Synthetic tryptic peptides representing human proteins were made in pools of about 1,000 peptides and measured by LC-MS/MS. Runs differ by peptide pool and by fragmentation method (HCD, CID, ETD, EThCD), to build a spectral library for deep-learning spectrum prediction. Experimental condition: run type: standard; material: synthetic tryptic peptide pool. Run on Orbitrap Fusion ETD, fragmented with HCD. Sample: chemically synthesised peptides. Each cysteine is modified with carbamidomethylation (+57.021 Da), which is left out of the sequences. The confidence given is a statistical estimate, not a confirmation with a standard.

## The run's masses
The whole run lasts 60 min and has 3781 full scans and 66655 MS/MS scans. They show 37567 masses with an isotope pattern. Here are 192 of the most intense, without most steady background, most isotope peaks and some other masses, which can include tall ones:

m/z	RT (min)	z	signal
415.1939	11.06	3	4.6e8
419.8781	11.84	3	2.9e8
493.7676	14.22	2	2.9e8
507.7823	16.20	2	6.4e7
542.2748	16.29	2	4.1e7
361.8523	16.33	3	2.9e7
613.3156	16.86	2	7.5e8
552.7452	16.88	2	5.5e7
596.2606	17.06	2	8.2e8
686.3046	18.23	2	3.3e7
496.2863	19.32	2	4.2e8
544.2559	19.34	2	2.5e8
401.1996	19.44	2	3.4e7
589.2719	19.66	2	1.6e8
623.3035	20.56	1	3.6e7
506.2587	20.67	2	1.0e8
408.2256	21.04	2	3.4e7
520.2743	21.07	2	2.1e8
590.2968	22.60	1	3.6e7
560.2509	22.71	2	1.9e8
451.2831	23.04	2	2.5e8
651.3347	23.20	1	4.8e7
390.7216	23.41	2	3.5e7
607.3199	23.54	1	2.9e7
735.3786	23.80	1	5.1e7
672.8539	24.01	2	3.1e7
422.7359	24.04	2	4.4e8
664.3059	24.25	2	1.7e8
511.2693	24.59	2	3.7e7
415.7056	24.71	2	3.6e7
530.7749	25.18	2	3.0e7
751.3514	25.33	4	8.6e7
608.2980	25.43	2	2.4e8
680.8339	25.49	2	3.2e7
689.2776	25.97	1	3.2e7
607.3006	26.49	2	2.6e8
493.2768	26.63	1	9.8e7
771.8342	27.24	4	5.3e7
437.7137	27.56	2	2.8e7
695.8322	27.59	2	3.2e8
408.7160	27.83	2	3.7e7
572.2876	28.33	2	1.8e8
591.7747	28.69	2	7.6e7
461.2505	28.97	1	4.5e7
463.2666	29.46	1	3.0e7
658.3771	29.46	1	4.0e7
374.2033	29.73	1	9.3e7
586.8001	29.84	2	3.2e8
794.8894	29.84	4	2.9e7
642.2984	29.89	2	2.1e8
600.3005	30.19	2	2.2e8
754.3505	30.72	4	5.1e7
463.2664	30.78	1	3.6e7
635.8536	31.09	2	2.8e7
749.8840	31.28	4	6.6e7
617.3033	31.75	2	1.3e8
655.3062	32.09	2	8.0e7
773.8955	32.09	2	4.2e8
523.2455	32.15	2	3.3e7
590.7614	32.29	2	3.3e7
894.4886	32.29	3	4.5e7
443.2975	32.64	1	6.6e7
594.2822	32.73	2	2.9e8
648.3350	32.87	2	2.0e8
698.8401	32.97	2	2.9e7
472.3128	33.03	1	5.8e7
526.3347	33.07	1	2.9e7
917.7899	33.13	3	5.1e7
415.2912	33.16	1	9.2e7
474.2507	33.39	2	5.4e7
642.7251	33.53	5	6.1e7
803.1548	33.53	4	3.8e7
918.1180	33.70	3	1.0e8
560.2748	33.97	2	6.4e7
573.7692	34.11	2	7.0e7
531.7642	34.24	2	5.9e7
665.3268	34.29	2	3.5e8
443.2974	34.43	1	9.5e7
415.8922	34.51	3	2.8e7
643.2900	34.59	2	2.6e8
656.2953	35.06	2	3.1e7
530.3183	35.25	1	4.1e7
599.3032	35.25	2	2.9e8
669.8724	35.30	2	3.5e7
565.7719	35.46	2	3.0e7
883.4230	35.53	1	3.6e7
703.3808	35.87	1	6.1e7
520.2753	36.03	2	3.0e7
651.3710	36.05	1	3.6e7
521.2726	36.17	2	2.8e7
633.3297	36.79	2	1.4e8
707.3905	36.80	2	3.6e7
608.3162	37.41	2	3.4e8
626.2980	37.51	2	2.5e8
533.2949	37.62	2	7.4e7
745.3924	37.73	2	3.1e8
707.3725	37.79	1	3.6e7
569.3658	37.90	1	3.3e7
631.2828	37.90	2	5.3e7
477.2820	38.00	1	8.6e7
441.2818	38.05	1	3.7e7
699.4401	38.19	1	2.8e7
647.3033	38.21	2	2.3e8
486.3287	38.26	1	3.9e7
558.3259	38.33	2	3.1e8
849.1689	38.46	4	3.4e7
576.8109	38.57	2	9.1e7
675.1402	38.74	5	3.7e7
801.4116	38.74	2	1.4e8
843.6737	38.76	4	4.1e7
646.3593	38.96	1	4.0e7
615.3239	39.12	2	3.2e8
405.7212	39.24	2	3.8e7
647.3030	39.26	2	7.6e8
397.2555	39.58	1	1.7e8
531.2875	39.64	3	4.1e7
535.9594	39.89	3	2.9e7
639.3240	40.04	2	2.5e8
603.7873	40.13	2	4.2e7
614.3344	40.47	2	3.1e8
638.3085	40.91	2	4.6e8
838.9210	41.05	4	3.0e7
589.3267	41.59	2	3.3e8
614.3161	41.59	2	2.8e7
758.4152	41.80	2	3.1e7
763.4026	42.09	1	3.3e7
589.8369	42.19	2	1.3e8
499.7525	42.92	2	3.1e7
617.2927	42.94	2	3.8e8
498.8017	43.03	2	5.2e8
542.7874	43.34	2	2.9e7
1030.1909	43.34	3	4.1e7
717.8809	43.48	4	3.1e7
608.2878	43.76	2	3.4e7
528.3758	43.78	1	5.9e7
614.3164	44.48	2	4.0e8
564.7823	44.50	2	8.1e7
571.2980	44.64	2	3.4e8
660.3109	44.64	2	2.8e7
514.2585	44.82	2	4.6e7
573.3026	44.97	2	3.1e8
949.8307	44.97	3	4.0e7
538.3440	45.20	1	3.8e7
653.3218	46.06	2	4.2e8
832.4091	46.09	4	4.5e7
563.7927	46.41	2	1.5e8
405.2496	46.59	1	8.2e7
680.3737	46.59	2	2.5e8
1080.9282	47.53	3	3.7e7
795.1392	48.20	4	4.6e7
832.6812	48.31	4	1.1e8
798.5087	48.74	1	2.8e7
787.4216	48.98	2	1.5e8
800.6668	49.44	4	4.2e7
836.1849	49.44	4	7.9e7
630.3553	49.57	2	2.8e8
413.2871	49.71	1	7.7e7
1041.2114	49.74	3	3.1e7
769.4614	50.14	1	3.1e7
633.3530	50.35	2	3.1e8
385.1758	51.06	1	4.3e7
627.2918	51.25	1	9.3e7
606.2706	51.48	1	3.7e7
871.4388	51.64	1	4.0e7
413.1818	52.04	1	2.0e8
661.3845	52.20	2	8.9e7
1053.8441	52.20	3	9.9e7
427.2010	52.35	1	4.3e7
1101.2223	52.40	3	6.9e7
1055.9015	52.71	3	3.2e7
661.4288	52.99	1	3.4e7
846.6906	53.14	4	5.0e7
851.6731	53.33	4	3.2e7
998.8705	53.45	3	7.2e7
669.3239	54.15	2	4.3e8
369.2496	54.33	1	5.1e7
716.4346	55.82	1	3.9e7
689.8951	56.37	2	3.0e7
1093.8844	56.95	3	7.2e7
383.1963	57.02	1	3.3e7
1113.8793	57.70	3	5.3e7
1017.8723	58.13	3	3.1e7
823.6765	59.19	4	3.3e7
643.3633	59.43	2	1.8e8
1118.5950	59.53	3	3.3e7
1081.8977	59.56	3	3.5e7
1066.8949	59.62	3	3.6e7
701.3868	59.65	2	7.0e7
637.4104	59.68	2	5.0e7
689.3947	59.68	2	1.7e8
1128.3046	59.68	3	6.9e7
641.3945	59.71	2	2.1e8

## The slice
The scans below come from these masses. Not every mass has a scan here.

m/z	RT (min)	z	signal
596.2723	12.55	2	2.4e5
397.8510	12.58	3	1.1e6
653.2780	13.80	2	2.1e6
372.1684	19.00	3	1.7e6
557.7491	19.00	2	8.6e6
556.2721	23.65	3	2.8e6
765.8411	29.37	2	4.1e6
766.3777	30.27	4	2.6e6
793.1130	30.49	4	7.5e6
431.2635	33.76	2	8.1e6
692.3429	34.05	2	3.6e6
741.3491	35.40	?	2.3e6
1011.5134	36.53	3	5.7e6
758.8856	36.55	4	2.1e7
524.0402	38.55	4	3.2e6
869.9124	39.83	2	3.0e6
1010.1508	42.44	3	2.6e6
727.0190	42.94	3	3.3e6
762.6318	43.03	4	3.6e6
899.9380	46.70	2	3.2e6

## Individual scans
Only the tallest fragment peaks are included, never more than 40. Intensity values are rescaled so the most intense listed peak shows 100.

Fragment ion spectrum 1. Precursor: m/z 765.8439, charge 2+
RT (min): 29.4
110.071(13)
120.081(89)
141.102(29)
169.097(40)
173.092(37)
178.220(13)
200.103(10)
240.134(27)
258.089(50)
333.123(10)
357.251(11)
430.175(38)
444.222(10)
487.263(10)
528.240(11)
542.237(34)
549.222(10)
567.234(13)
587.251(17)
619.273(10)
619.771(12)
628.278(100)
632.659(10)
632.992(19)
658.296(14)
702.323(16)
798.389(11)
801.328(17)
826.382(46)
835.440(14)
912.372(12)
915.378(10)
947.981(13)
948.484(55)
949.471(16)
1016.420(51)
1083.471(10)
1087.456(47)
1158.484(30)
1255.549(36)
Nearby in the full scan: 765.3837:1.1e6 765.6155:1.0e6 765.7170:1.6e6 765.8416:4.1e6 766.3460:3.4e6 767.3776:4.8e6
Proposed peptides:
* AGFPAASQYAHPCPG [secure]
Labelled peaks:
110.071(13) [imm(H)]
120.081(89) [imm(F)]
141.102(29) [internal-PA-CO]
169.097(40) [internal-PA]
173.092(37) [y2]
178.220(13) [n/a]
200.103(10) [n/a]
240.134(27) [internal-PAA]
258.089(50) [internal-PC]
333.123(10) [y3]
357.251(11) [n/a]
430.175(38) [y4]
444.222(10) [b5]
487.263(10) [n/a]
528.240(11) [n/a]
542.237(34) [n/a]
549.222(10) [n/a]
567.234(13) [y5]
587.251(17) [n/a]
619.273(10) [y12-H2O 2+]
619.771(12) [y12-NH3 2+]
628.278(100) [y12 2+]
632.659(10) [n/a]
632.992(19) [n/a]
658.296(14) [n/a]
702.323(16) [n/a]
798.389(11) [n/a]
801.328(17) [y7]
826.382(46) [n/a]
835.440(14) [n/a]
912.372(12) [y8-NH3]
915.378(10) [n/a]
947.981(13) [n/a]
948.484(55) [n/a]
949.471(16) [n/a]
1016.420(51) [y9]
1083.471(10) [n/a]
1087.456(47) [y10]
1158.484(30) [y11]
1255.549(36) [y12]

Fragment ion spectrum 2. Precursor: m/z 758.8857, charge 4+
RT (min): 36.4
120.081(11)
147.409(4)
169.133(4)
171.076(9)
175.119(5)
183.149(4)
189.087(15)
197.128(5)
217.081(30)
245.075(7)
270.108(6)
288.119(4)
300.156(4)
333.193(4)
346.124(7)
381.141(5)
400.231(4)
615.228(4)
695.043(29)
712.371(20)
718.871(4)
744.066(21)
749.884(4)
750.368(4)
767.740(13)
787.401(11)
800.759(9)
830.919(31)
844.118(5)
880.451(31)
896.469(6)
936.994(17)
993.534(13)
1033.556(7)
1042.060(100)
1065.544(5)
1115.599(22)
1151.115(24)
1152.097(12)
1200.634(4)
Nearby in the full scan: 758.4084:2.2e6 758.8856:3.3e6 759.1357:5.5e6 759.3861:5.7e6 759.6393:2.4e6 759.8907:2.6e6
Proposed peptides:
* TDEGTEVAFPLLVSHRSQPQQPSQPQR [secure]
Labelled peaks:
120.081(11) [imm(F)]
147.409(4) [n/a]
169.133(4) [n/a]
171.076(9) [n/a]
175.119(5) [y1]
183.149(4) [n/a]
189.087(15) [a2]
197.128(5) [n/a]
217.081(30) [b2]
245.075(7) [internal-DE]
270.108(6) [internal-EGT-H2O]
288.119(4) [internal-EGT]
300.156(4) [internal-EVA]
333.193(4) [n/a]
346.124(7) [b3]
381.141(5) [n/a]
400.231(4) [y3]
615.228(4) [b6-H2O]
695.043(29) [y18 3+]
712.371(20) [y6]
718.871(4) [y12 2+]
744.066(21) [y19 3+]
749.884(4) [n/a]
750.368(4) [n/a]
767.740(13) [y20 3+]
787.401(11) [y13 2+]
800.759(9) [n/a]
830.919(31) [y14 2+]
844.118(5) [n/a]
880.451(31) [y15 2+]
896.469(6) [y24 3+]
936.994(17) [y16 2+]
993.534(13) [y17 2+]
1033.556(7) [y18-NH3 2+]
1042.060(100) [y18 2+]
1065.544(5) [y9]
1115.599(22) [y19 2+]
1151.115(24) [y20 2+]
1152.097(12) [n/a]
1200.634(4) [n/a]

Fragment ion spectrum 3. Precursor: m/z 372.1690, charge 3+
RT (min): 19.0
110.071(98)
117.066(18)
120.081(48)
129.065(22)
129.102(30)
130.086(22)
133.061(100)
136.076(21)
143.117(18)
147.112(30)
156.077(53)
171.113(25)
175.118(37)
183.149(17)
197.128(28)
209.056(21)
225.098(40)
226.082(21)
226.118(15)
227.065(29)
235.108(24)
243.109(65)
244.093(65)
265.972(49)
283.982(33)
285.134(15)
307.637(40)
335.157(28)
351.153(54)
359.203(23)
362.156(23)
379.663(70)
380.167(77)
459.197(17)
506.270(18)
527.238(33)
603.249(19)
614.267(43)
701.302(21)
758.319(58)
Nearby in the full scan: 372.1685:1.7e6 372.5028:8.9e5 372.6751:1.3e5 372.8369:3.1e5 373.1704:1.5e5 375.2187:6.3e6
Proposed peptides:
* NELGSSFHSH [uncertain]
* DQLGSSFHSH [outside chance]
The fragments do not clearly separate these candidates.
Labelled peaks, assuming the first:
110.071(98) [imm(H)]
117.066(18) [n/a]
120.081(48) [imm(F)]
129.065(22) [n/a]
129.102(30) [n/a]
130.086(22) [n/a]
133.061(100) [n/a]
136.076(21) [n/a]
143.117(18) [internal-LG-CO]
147.112(30) [n/a]
156.077(53) [y1]
171.113(25) [internal-LG]
175.118(37) [n/a]
183.149(17) [n/a]
197.128(28) [n/a]
209.056(21) [n/a]
225.098(40) [y2-H2O]
226.082(21) [b2-H2O]
226.118(15) [n/a]
227.065(29) [b2-NH3]
235.108(24) [internal-SF]
243.109(65) [y2]
244.093(65) [b2]
265.972(49) [n/a]
283.982(33) [n/a]
285.134(15) [internal-FH]
307.637(40) [y5 2+]
335.157(28) [n/a]
351.153(54) [y6 2+]
359.203(23) [n/a]
362.156(23) [y3-H2O]
379.663(70) [y7 2+]
380.167(77) [y3]
459.197(17) [internal-SSFH]
506.270(18) [n/a]
527.238(33) [y4]
603.249(19) [n/a]
614.267(43) [y5]
701.302(21) [y6]
758.319(58) [y7]

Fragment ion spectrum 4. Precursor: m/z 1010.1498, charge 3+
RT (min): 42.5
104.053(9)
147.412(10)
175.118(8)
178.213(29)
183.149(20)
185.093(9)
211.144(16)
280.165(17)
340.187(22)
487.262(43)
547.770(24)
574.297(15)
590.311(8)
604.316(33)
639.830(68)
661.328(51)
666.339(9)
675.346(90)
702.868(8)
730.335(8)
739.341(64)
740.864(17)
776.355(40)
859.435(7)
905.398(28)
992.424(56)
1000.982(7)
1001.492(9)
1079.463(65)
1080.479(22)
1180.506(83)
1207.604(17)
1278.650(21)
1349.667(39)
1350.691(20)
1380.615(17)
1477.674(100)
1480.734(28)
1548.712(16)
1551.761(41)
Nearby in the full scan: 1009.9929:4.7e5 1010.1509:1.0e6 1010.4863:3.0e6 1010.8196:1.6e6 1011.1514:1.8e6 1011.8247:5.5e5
Proposed peptides:
* PLESLSLHGCLAAMAPSITSSEDSSPSQR [secure]
Labelled peaks:
104.053(9) [imm(M)]
147.412(10) [n/a]
175.118(8) [y1]
178.213(29) [n/a]
183.149(20) [a2]
185.093(9) [internal-PS]
211.144(16) [b2]
280.165(17) [n/a]
340.187(22) [b3]
487.262(43) [y4]
547.770(24) [b10 2+]
574.297(15) [y5]
590.311(8) [n/a]
604.316(33) [b11 2+]
639.830(68) [b12 2+]
661.328(51) [y6]
666.339(9) [b13-H2O 2+]
675.346(90) [b13 2+]
702.868(8) [n/a]
730.335(8) [y14-H2O 2+]
739.341(64) [y14 2+]
740.864(17) [b14 2+]
776.355(40) [y7]
859.435(7) [n/a]
905.398(28) [y8]
992.424(56) [y9]
1000.982(7) [n/a]
1001.492(9) [n/a]
1079.463(65) [y10]
1080.479(22) [y10 13C]
1180.506(83) [y11]
1207.604(17) [b11]
1278.650(21) [b12]
1349.667(39) [b13]
1350.691(20) [b13 13C]
1380.615(17) [y13]
1477.674(100) [y14]
1480.734(28) [b14]
1548.712(16) [y15]
1551.761(41) [b15]

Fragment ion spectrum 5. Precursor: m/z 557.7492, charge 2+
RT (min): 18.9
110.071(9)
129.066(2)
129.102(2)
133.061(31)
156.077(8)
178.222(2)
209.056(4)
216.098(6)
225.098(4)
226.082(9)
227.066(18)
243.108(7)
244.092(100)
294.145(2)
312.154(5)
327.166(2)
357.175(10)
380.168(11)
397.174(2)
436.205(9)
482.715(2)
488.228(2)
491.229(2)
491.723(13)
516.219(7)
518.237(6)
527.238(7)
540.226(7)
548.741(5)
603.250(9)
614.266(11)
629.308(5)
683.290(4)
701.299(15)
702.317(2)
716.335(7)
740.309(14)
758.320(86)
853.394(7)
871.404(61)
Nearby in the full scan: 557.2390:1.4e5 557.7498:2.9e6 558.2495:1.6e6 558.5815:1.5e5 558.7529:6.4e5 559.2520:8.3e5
Proposed peptides:
* NELGSSFHSH [favoured]
* DQLGSSFHSH [outside chance]
The fragments do not clearly separate these candidates.
Labelled peaks, assuming the first:
110.071(9) [imm(H)]
129.066(2) [n/a]
129.102(2) [n/a]
133.061(31) [n/a]
156.077(8) [y1]
178.222(2) [n/a]
209.056(4) [n/a]
216.098(6) [a2]
225.098(4) [y2-H2O]
226.082(9) [b2-H2O]
227.066(18) [b2-NH3]
243.108(7) [y2]
244.092(100) [b2]
294.145(2) [n/a]
312.154(5) [n/a]
327.166(2) [n/a]
357.175(10) [b3]
380.168(11) [y3]
397.174(2) [b4-NH3]
436.205(9) [y8 2+]
482.715(2) [n/a]
488.228(2) [n/a]
491.229(2) [n/a]
491.723(13) [y9-H2O 2+]
516.219(7) [n/a]
518.237(6) [n/a]
527.238(7) [y4]
540.226(7) [n/a]
548.741(5) [p-H2O 2+]
603.250(9) [n/a]
614.266(11) [y5]
629.308(5) [n/a]
683.290(4) [y6-H2O]
701.299(15) [y6]
702.317(2) [n/a]
716.335(7) [n/a]
740.309(14) [y7-H2O]
758.320(86) [y7]
853.394(7) [y8-H2O]
871.404(61) [y8]

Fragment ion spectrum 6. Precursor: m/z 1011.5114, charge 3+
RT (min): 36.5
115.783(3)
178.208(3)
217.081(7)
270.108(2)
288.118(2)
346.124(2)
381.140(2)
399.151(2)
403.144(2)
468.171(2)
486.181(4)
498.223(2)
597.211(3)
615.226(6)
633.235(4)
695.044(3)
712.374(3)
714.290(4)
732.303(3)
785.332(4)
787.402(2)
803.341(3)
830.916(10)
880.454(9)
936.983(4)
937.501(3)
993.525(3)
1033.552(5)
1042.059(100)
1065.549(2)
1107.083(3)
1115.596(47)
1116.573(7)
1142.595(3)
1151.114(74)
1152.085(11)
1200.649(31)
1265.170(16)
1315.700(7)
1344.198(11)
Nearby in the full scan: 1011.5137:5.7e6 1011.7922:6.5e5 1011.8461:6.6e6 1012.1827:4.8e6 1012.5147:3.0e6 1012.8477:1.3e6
The same neutral mass as scan 2, in a different charge state and at about the same time. Shared peaks include that scan's y9, y13 2+, y14 2+, y15 2+, y17 2+, y18 2+, y19 2+ and y20 2+.
Proposed peptides:
* TDEGTEVAFPLLVSHRSQPQQPSQPQR [secure]
Labelled peaks:
115.783(3) [n/a]
178.208(3) [n/a]
217.081(7) [b2]
270.108(2) [internal-EGT-H2O]
288.118(2) [internal-EGT]
346.124(2) [b3]
381.140(2) [n/a]
399.151(2) [n/a]
403.144(2) [b4]
468.171(2) [n/a]
486.181(4) [b5-H2O]
498.223(2) [n/a]
597.211(3) [n/a]
615.226(6) [b6-H2O]
633.235(4) [b6]
695.044(3) [n/a]
712.374(3) [y6]
714.290(4) [b7-H2O]
732.303(3) [b7]
785.332(4) [b8-H2O]
787.402(2) [y13 2+]
803.341(3) [b8]
830.916(10) [y14 2+]
880.454(9) [y15 2+]
936.983(4) [n/a]
937.501(3) [n/a]
993.525(3) [y17 2+]
1033.552(5) [y18-NH3 2+]
1042.059(100) [y18 2+]
1065.549(2) [y9]
1107.083(3) [y19-NH3 2+]
1115.596(47) [y19 2+]
1116.573(7) [n/a]
1142.595(3) [y20-NH3 2+]
1151.114(74) [y20 2+]
1152.085(11) [n/a]
1200.649(31) [y21 2+]
1265.170(16) [y22 2+]
1315.700(7) [y23 2+]
1344.198(11) [y24 2+]

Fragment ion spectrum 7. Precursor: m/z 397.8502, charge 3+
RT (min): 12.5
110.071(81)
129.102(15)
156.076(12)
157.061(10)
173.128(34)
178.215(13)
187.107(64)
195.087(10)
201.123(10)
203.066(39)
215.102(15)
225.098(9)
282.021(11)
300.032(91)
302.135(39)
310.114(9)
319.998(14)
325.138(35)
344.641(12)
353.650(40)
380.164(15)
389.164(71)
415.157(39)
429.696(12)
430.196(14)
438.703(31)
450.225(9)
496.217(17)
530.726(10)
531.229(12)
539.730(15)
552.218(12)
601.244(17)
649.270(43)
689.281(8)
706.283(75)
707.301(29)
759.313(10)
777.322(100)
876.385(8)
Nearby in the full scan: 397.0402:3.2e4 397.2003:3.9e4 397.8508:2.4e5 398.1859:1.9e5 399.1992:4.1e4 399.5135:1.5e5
Proposed peptides:
* ISDVAGPHGDHS [secure]
Labelled peaks:
110.071(81) [imm(H)]
129.102(15) [n/a]
156.076(12) [n/a]
157.061(10) [n/a]
173.128(34) [a2]
178.215(13) [n/a]
187.107(64) [internal-DV-CO]
195.087(10) [internal-HG]
201.123(10) [b2]
203.066(39) [internal-SD]
215.102(15) [internal-DV]
225.098(9) [y2-H2O]
282.021(11) [n/a]
300.032(91) [n/a]
302.135(39) [internal-SDV]
310.114(9) [internal-HGD]
319.998(14) [n/a]
325.138(35) [y6 2+]
344.641(12) [y7-H2O 2+]
353.650(40) [y7 2+]
380.164(15) [y8-H2O 2+]
389.164(71) [y8 2+]
415.157(39) [y4]
429.696(12) [y9-H2O 2+]
430.196(14) [n/a]
438.703(31) [y9 2+]
450.225(9) [n/a]
496.217(17) [y10 2+]
530.726(10) [y11-H2O 2+]
531.229(12) [y11-H2O 2+ 13C]
539.730(15) [y11 2+]
552.218(12) [y5]
601.244(17) [n/a]
649.270(43) [y6]
689.281(8) [n/a]
706.283(75) [y7]
707.301(29) [n/a]
759.313(10) [y8-H2O]
777.322(100) [y8]
876.385(8) [y9]

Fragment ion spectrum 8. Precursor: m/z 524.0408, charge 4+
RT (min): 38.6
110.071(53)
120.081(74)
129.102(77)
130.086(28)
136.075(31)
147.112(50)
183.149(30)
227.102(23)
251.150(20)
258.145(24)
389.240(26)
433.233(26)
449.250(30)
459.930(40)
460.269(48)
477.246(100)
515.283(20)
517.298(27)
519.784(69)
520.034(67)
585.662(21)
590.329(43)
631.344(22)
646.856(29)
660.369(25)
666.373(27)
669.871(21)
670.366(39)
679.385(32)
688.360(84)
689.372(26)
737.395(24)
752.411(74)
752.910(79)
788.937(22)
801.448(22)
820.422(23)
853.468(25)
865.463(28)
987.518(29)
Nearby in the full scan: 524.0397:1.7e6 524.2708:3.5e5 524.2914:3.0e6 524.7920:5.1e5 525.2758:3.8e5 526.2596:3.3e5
Proposed peptides:
* PELHIFQIKGEIGNQLEK [secure]
Labelled peaks:
110.071(53) [imm(H)]
120.081(74) [imm(F)]
129.102(77) [y1-H2O]
130.086(28) [y1-NH3]
136.075(31) [n/a]
147.112(50) [y1]
183.149(30) [n/a]
227.102(23) [b2]
251.150(20) [internal-LH]
258.145(24) [y2-H2O]
389.240(26) [y3]
433.233(26) [b7 2+]
449.250(30) [a4]
459.930(40) [n/a]
460.269(48) [n/a]
477.246(100) [b4]
515.283(20) [n/a]
517.298(27) [y4]
519.784(69) [p-NH3 4+]
520.034(67) [p-NH3 4+ 13C]
585.662(21) [n/a]
590.329(43) [b5]
631.344(22) [y5]
646.856(29) [b11 2+]
660.369(25) [n/a]
666.373(27) [n/a]
669.871(21) [y12-H2O 2+]
670.366(39) [y6-H2O]
679.385(32) [n/a]
688.360(84) [y6]
689.372(26) [y6 13C]
737.395(24) [b6]
752.411(74) [y13 2+]
752.910(79) [y13 2+ 13C]
788.937(22) [b14 2+]
801.448(22) [y7]
820.422(23) [n/a]
853.468(25) [n/a]
865.463(28) [b7]
987.518(29) [y9]

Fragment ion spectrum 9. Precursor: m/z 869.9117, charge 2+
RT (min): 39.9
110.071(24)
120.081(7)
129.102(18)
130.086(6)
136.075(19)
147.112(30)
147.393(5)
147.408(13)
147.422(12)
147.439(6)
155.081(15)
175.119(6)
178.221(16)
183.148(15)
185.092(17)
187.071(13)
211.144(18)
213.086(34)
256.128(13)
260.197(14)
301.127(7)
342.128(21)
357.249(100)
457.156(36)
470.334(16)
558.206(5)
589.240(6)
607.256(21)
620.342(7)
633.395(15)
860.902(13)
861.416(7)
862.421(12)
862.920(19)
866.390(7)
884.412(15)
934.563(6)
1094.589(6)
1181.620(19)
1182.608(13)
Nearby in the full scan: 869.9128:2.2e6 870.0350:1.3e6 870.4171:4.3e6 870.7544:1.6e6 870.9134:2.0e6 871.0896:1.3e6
Proposed peptides:
* PDEDTSCSTIYLPLK [secure]
Labelled peaks:
110.071(24) [n/a]
120.081(7) [n/a]
129.102(18) [y1-H2O]
130.086(6) [y1-NH3]
136.075(19) [imm(Y)]
147.112(30) [y1]
147.393(5) [n/a]
147.408(13) [n/a]
147.422(12) [n/a]
147.439(6) [n/a]
155.081(15) [n/a]
175.119(6) [n/a]
178.221(16) [n/a]
183.148(15) [internal-LP-CO]
185.092(17) [a2]
187.071(13) [n/a]
211.144(18) [internal-LP]
213.086(34) [b2]
256.128(13) [n/a]
260.197(14) [y2]
301.127(7) [n/a]
342.128(21) [b3]
357.249(100) [y3]
457.156(36) [b4]
470.334(16) [y4]
558.206(5) [b5]
589.240(6) [n/a]
607.256(21) [n/a]
620.342(7) [n/a]
633.395(15) [y5]
860.902(13) [p-H2O 2+]
861.416(7) [p-H2O 2+ 13C]
862.421(12) [n/a]
862.920(19) [n/a]
866.390(7) [n/a]
884.412(15) [n/a]
934.563(6) [y8]
1094.589(6) [y9]
1181.620(19) [y10]
1182.608(13) [y10 13C]

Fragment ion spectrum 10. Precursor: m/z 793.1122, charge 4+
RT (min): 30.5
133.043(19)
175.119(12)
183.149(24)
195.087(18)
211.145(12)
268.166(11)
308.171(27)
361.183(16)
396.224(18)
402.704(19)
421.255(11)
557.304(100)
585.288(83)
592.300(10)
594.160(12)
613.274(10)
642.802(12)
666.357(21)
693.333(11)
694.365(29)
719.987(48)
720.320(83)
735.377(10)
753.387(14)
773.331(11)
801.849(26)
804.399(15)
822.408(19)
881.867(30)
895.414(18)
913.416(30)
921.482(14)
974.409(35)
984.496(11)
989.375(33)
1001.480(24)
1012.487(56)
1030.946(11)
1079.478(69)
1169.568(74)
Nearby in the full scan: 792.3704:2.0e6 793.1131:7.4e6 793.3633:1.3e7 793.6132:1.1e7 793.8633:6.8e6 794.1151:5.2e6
Proposed peptides:
* GHILSGTSCVPLGQCGCTDPAGSYHPVGER [secure]
Labelled peaks:
133.043(19) [imm(C(cam))]
175.119(12) [y1]
183.149(24) [internal-PL-CO]
195.087(18) [b2]
211.145(12) [internal-PL]
268.166(11) [internal-PLG]
308.171(27) [b3]
361.183(16) [y3]
396.224(18) [internal-PLGQ]
402.704(19) [n/a]
421.255(11) [b4]
557.304(100) [y5]
585.288(83) [y11 2+]
592.300(10) [n/a]
594.160(12) [n/a]
613.274(10) [internal-PLGQCG]
642.802(12) [y12 2+]
666.357(21) [b7]
693.333(11) [n/a]
694.365(29) [y6]
719.987(48) [y20 3+]
720.320(83) [y20 3+ 13C]
735.377(10) [b8-H2O]
753.387(14) [b8]
773.331(11) [n/a]
801.849(26) [y15 2+]
804.399(15) [n/a]
822.408(19) [n/a]
881.867(30) [y16 2+]
895.414(18) [b9-H2O]
913.416(30) [b9]
921.482(14) [n/a]
974.409(35) [y18 2+]
984.496(11) [a10]
989.375(33) [n/a]
1001.480(24) [y9]
1012.487(56) [b10]
1030.946(11) [y19 2+]
1079.478(69) [y20 2+]
1169.568(74) [y11]

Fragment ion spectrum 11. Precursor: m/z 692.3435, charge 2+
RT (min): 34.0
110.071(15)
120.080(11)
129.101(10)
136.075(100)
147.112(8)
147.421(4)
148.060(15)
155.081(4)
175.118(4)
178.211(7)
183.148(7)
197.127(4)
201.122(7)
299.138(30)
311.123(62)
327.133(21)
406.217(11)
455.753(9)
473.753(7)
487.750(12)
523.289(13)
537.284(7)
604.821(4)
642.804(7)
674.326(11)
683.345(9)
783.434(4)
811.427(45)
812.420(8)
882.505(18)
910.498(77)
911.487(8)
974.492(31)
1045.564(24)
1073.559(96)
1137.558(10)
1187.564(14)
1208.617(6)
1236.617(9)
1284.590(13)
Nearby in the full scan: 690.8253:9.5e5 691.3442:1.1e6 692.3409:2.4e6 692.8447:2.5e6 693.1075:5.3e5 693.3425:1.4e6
Proposed peptides:
* VPTERDLVYYE [secure]
Labelled peaks:
110.071(15) [n/a]
120.080(11) [n/a]
129.101(10) [n/a]
136.075(100) [imm(Y)]
147.112(8) [n/a]
147.421(4) [n/a]
148.060(15) [y1]
155.081(4) [n/a]
175.118(4) [n/a]
178.211(7) [n/a]
183.148(7) [n/a]
197.127(4) [b2]
201.122(7) [n/a]
299.138(30) [internal-YY-CO]
311.123(62) [y2]
327.133(21) [internal-YY]
406.217(11) [b7 2+]
455.753(9) [b8 2+]
473.753(7) [n/a]
487.750(12) [n/a]
523.289(13) [n/a]
537.284(7) [b9 2+]
604.821(4) [n/a]
642.804(7) [y10 2+]
674.326(11) [n/a]
683.345(9) [p-H2O 2+]
783.434(4) [a7]
811.427(45) [b7]
812.420(8) [b7 13C]
882.505(18) [a8]
910.498(77) [b8]
911.487(8) [b8 13C]
974.492(31) [n/a]
1045.564(24) [a9]
1073.559(96) [b9]
1137.558(10) [n/a]
1187.564(14) [y9]
1208.617(6) [a10]
1236.617(9) [b10]
1284.590(13) [n/a]

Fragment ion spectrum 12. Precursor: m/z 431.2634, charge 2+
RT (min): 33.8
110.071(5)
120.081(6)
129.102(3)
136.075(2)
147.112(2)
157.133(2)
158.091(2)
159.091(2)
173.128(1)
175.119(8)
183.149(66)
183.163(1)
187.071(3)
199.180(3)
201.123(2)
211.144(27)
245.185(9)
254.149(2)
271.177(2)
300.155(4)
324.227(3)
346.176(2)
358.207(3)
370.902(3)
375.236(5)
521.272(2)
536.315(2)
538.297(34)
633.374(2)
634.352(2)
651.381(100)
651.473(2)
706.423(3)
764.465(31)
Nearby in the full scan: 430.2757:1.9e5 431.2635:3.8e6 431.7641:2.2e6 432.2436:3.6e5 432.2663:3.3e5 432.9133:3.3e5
Proposed peptides:
* PLLYVTR [outside chance]
* PLLYLSR [outside chance]
* PLIYSLR [outside chance]
* PIIYSLR [outside chance]
Labelled peaks, assuming the first:
110.071(5) [n/a]
120.081(6) [n/a]
129.102(3) [n/a]
136.075(2) [imm(Y)]
147.112(2) [n/a]
157.133(2) [n/a]
158.091(2) [y1-NH3]
159.091(2) [n/a]
173.128(1) [internal-VT-CO]
175.119(8) [y1]
183.149(66) [a2]
183.163(1) [n/a]
187.071(3) [n/a]
199.180(3) [n/a]
201.123(2) [internal-VT]
211.144(27) [b2]
245.185(9) [n/a]
254.149(2) [n/a]
271.177(2) [n/a]
300.155(4) [n/a]
324.227(3) [b3]
346.176(2) [n/a]
358.207(3) [y3-NH3]
370.902(3) [n/a]
375.236(5) [y3]
521.272(2) [y4-NH3]
536.315(2) [n/a]
538.297(34) [y4]
633.374(2) [y5-H2O]
634.352(2) [y5-NH3]
651.381(100) [y5]
651.473(2) [n/a]
706.423(3) [n/a]
764.465(31) [y6]

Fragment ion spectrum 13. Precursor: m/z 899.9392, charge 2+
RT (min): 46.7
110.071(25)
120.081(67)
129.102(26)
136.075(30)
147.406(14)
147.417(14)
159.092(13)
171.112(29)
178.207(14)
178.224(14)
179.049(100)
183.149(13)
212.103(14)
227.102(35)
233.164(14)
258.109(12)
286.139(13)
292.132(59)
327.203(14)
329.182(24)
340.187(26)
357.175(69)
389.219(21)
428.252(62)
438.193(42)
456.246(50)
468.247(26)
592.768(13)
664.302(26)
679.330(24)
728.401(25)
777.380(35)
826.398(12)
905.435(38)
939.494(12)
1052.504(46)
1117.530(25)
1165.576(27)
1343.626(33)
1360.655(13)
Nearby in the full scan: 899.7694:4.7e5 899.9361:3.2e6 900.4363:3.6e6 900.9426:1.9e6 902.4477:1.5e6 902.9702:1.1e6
Proposed peptides:
* VAEGVPEPNPELQFIC [probable]
Labelled peaks:
110.071(25) [n/a]
120.081(67) [imm(F)]
129.102(26) [n/a]
136.075(30) [n/a]
147.406(14) [n/a]
147.417(14) [n/a]
159.092(13) [n/a]
171.112(29) [b2]
178.207(14) [n/a]
178.224(14) [n/a]
179.049(100) [y1]
183.149(13) [n/a]
212.103(14) [n/a]
227.102(35) [n/a]
233.164(14) [n/a]
258.109(12) [internal-AEG]
286.139(13) [internal-EGV]
292.132(59) [y2]
327.203(14) [n/a]
329.182(24) [a4]
340.187(26) [internal-PEL]
357.175(69) [b4]
389.219(21) [internal-LQF]
428.252(62) [a5]
438.193(42) [internal-PEPN]
456.246(50) [b5]
468.247(26) [internal-PELQ]
592.768(13) [n/a]
664.302(26) [n/a]
679.330(24) [internal-PNPELQ]
728.401(25) [internal-PELQFI]
777.380(35) [n/a]
826.398(12) [n/a]
905.435(38) [n/a]
939.494(12) [n/a]
1052.504(46) [n/a]
1117.530(25) [y9]
1165.576(27) [n/a]
1343.626(33) [y11]
1360.655(13) [b13]

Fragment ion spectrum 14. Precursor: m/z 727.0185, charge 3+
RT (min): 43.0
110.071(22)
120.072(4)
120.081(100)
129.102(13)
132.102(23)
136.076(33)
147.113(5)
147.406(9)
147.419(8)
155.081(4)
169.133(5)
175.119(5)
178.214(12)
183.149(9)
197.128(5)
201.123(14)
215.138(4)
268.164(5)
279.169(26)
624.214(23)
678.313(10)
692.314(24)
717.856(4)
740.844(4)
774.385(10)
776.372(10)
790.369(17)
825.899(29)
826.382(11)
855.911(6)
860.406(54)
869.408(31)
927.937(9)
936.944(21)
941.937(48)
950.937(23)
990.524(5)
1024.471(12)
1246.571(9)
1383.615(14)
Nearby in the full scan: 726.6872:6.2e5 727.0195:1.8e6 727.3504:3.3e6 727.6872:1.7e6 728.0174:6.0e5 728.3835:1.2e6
Proposed peptides:
* GDGPCHPAAGVNIHPVASYFL [probable]
Labelled peaks:
110.071(22) [imm(H)]
120.072(4) [n/a]
120.081(100) [imm(F)]
129.102(13) [n/a]
132.102(23) [y1]
136.076(33) [imm(Y)]
147.113(5) [n/a]
147.406(9) [n/a]
147.419(8) [n/a]
155.081(4) [internal-GP]
169.133(5) [internal-PV-CO]
175.119(5) [n/a]
178.214(12) [n/a]
183.149(9) [n/a]
197.128(5) [internal-PV]
201.123(14) [n/a]
215.138(4) [n/a]
268.164(5) [internal-PVA]
279.169(26) [y2]
624.214(23) [b6]
678.313(10) [n/a]
692.314(24) [b14 2+]
717.856(4) [n/a]
740.844(4) [b15 2+]
774.385(10) [n/a]
776.372(10) [n/a]
790.369(17) [b16 2+]
825.899(29) [b17 2+]
826.382(11) [n/a]
855.911(6) [n/a]
860.406(54) [b18-H2O 2+]
869.408(31) [b18 2+]
927.937(9) [n/a]
936.944(21) [n/a]
941.937(48) [b19-H2O 2+]
950.937(23) [b19 2+]
990.524(5) [n/a]
1024.471(12) [b20 2+]
1246.571(9) [b13]
1383.615(14) [b14]

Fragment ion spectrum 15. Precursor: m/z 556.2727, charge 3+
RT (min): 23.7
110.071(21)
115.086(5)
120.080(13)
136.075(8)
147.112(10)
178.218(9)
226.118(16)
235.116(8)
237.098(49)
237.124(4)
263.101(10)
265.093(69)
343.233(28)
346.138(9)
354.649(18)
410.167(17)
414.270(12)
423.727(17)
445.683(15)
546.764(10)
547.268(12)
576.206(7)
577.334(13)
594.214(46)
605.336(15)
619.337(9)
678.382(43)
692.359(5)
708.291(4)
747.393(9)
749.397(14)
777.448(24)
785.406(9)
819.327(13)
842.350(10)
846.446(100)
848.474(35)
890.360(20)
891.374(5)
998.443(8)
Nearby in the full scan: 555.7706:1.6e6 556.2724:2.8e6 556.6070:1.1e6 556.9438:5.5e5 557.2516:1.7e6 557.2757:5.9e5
Proposed peptides:
* PHDEDPQAVTYAPVK [secure]
Labelled peaks:
110.071(21) [imm(H)]
115.086(5) [n/a]
120.080(13) [n/a]
136.075(8) [imm(Y)]
147.112(10) [y1]
178.218(9) [n/a]
226.118(16) [internal-PQ]
235.116(8) [b2]
237.098(49) [n/a]
237.124(4) [n/a]
263.101(10) [n/a]
265.093(69) [n/a]
343.233(28) [y3]
346.138(9) [b6 2+]
354.649(18) [n/a]
410.167(17) [b7 2+]
414.270(12) [y4]
423.727(17) [n/a]
445.683(15) [b8 2+]
546.764(10) [n/a]
547.268(12) [n/a]
576.206(7) [b5-H2O]
577.334(13) [y5]
594.214(46) [b5]
605.336(15) [n/a]
619.337(9) [n/a]
678.382(43) [y6]
692.359(5) [n/a]
708.291(4) [n/a]
747.393(9) [n/a]
749.397(14) [n/a]
777.448(24) [y7]
785.406(9) [n/a]
819.327(13) [b7]
842.350(10) [n/a]
846.446(100) [n/a]
848.474(35) [y8]
890.360(20) [b8]
891.374(5) [b8 13C]
998.443(8) [n/a]

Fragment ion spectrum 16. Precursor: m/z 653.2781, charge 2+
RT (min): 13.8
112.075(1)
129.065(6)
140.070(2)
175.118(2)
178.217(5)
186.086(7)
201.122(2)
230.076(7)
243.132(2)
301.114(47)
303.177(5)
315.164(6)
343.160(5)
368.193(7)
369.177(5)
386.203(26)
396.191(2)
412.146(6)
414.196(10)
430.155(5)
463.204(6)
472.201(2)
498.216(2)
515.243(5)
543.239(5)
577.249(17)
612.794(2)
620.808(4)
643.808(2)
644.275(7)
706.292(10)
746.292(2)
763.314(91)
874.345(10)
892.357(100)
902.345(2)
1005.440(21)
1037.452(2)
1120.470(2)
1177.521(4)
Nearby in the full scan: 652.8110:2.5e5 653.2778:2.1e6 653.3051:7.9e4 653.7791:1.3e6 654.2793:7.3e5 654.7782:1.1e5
Proposed peptides:
* AGGDIEGENCGAR [secure]
Labelled peaks:
112.075(1) [n/a]
129.065(6) [b2]
140.070(2) [n/a]
175.118(2) [y1]
178.217(5) [n/a]
186.086(7) [b3]
201.122(2) [n/a]
230.076(7) [internal-GGD]
243.132(2) [internal-IE]
301.114(47) [b4]
303.177(5) [y3]
315.164(6) [n/a]
343.160(5) [internal-GGDI]
368.193(7) [n/a]
369.177(5) [n/a]
386.203(26) [a5]
396.191(2) [b5-H2O]
412.146(6) [n/a]
414.196(10) [b5]
430.155(5) [internal-EGEN]
463.204(6) [y4]
472.201(2) [n/a]
498.216(2) [n/a]
515.243(5) [a6]
543.239(5) [b6]
577.249(17) [y5]
612.794(2) [n/a]
620.808(4) [n/a]
643.808(2) [n/a]
644.275(7) [p-H2O 2+]
706.292(10) [y6]
746.292(2) [y7-NH3]
763.314(91) [y7]
874.345(10) [y8-H2O]
892.357(100) [y8]
902.345(2) [n/a]
1005.440(21) [y9]
1037.452(2) [n/a]
1120.470(2) [y10]
1177.521(4) [n/a]

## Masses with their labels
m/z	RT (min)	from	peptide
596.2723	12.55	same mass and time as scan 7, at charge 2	ISDVAGPHGDHS
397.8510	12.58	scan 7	ISDVAGPHGDHS
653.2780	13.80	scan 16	AGGDIEGENCGAR
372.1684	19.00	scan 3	NELGSSFHSH (uncertain)
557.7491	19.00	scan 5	NELGSSFHSH (uncertain)
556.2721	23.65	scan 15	PHDEDPQAVTYAPVK
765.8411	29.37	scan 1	AGFPAASQYAHPCPG
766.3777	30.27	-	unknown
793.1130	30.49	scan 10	GHILSGTSCVPLGQCGCTDPAGSYHPVGER
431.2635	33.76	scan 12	PLLYVTR (only a guess)
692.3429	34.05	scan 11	VPTERDLVYYE
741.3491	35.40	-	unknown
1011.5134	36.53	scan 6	TDEGTEVAFPLLVSHRSQPQQPSQPQR
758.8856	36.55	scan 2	TDEGTEVAFPLLVSHRSQPQQPSQPQR
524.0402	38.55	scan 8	PELHIFQIKGEIGNQLEK
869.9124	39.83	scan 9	PDEDTSCSTIYLPLK
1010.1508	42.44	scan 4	PLESLSLHGCLAAMAPSITSSEDSSPSQR
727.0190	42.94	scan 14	GDGPCHPAAGVNIHPVASYFL
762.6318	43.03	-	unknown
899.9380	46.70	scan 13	VAEGVPEPNPELQFIC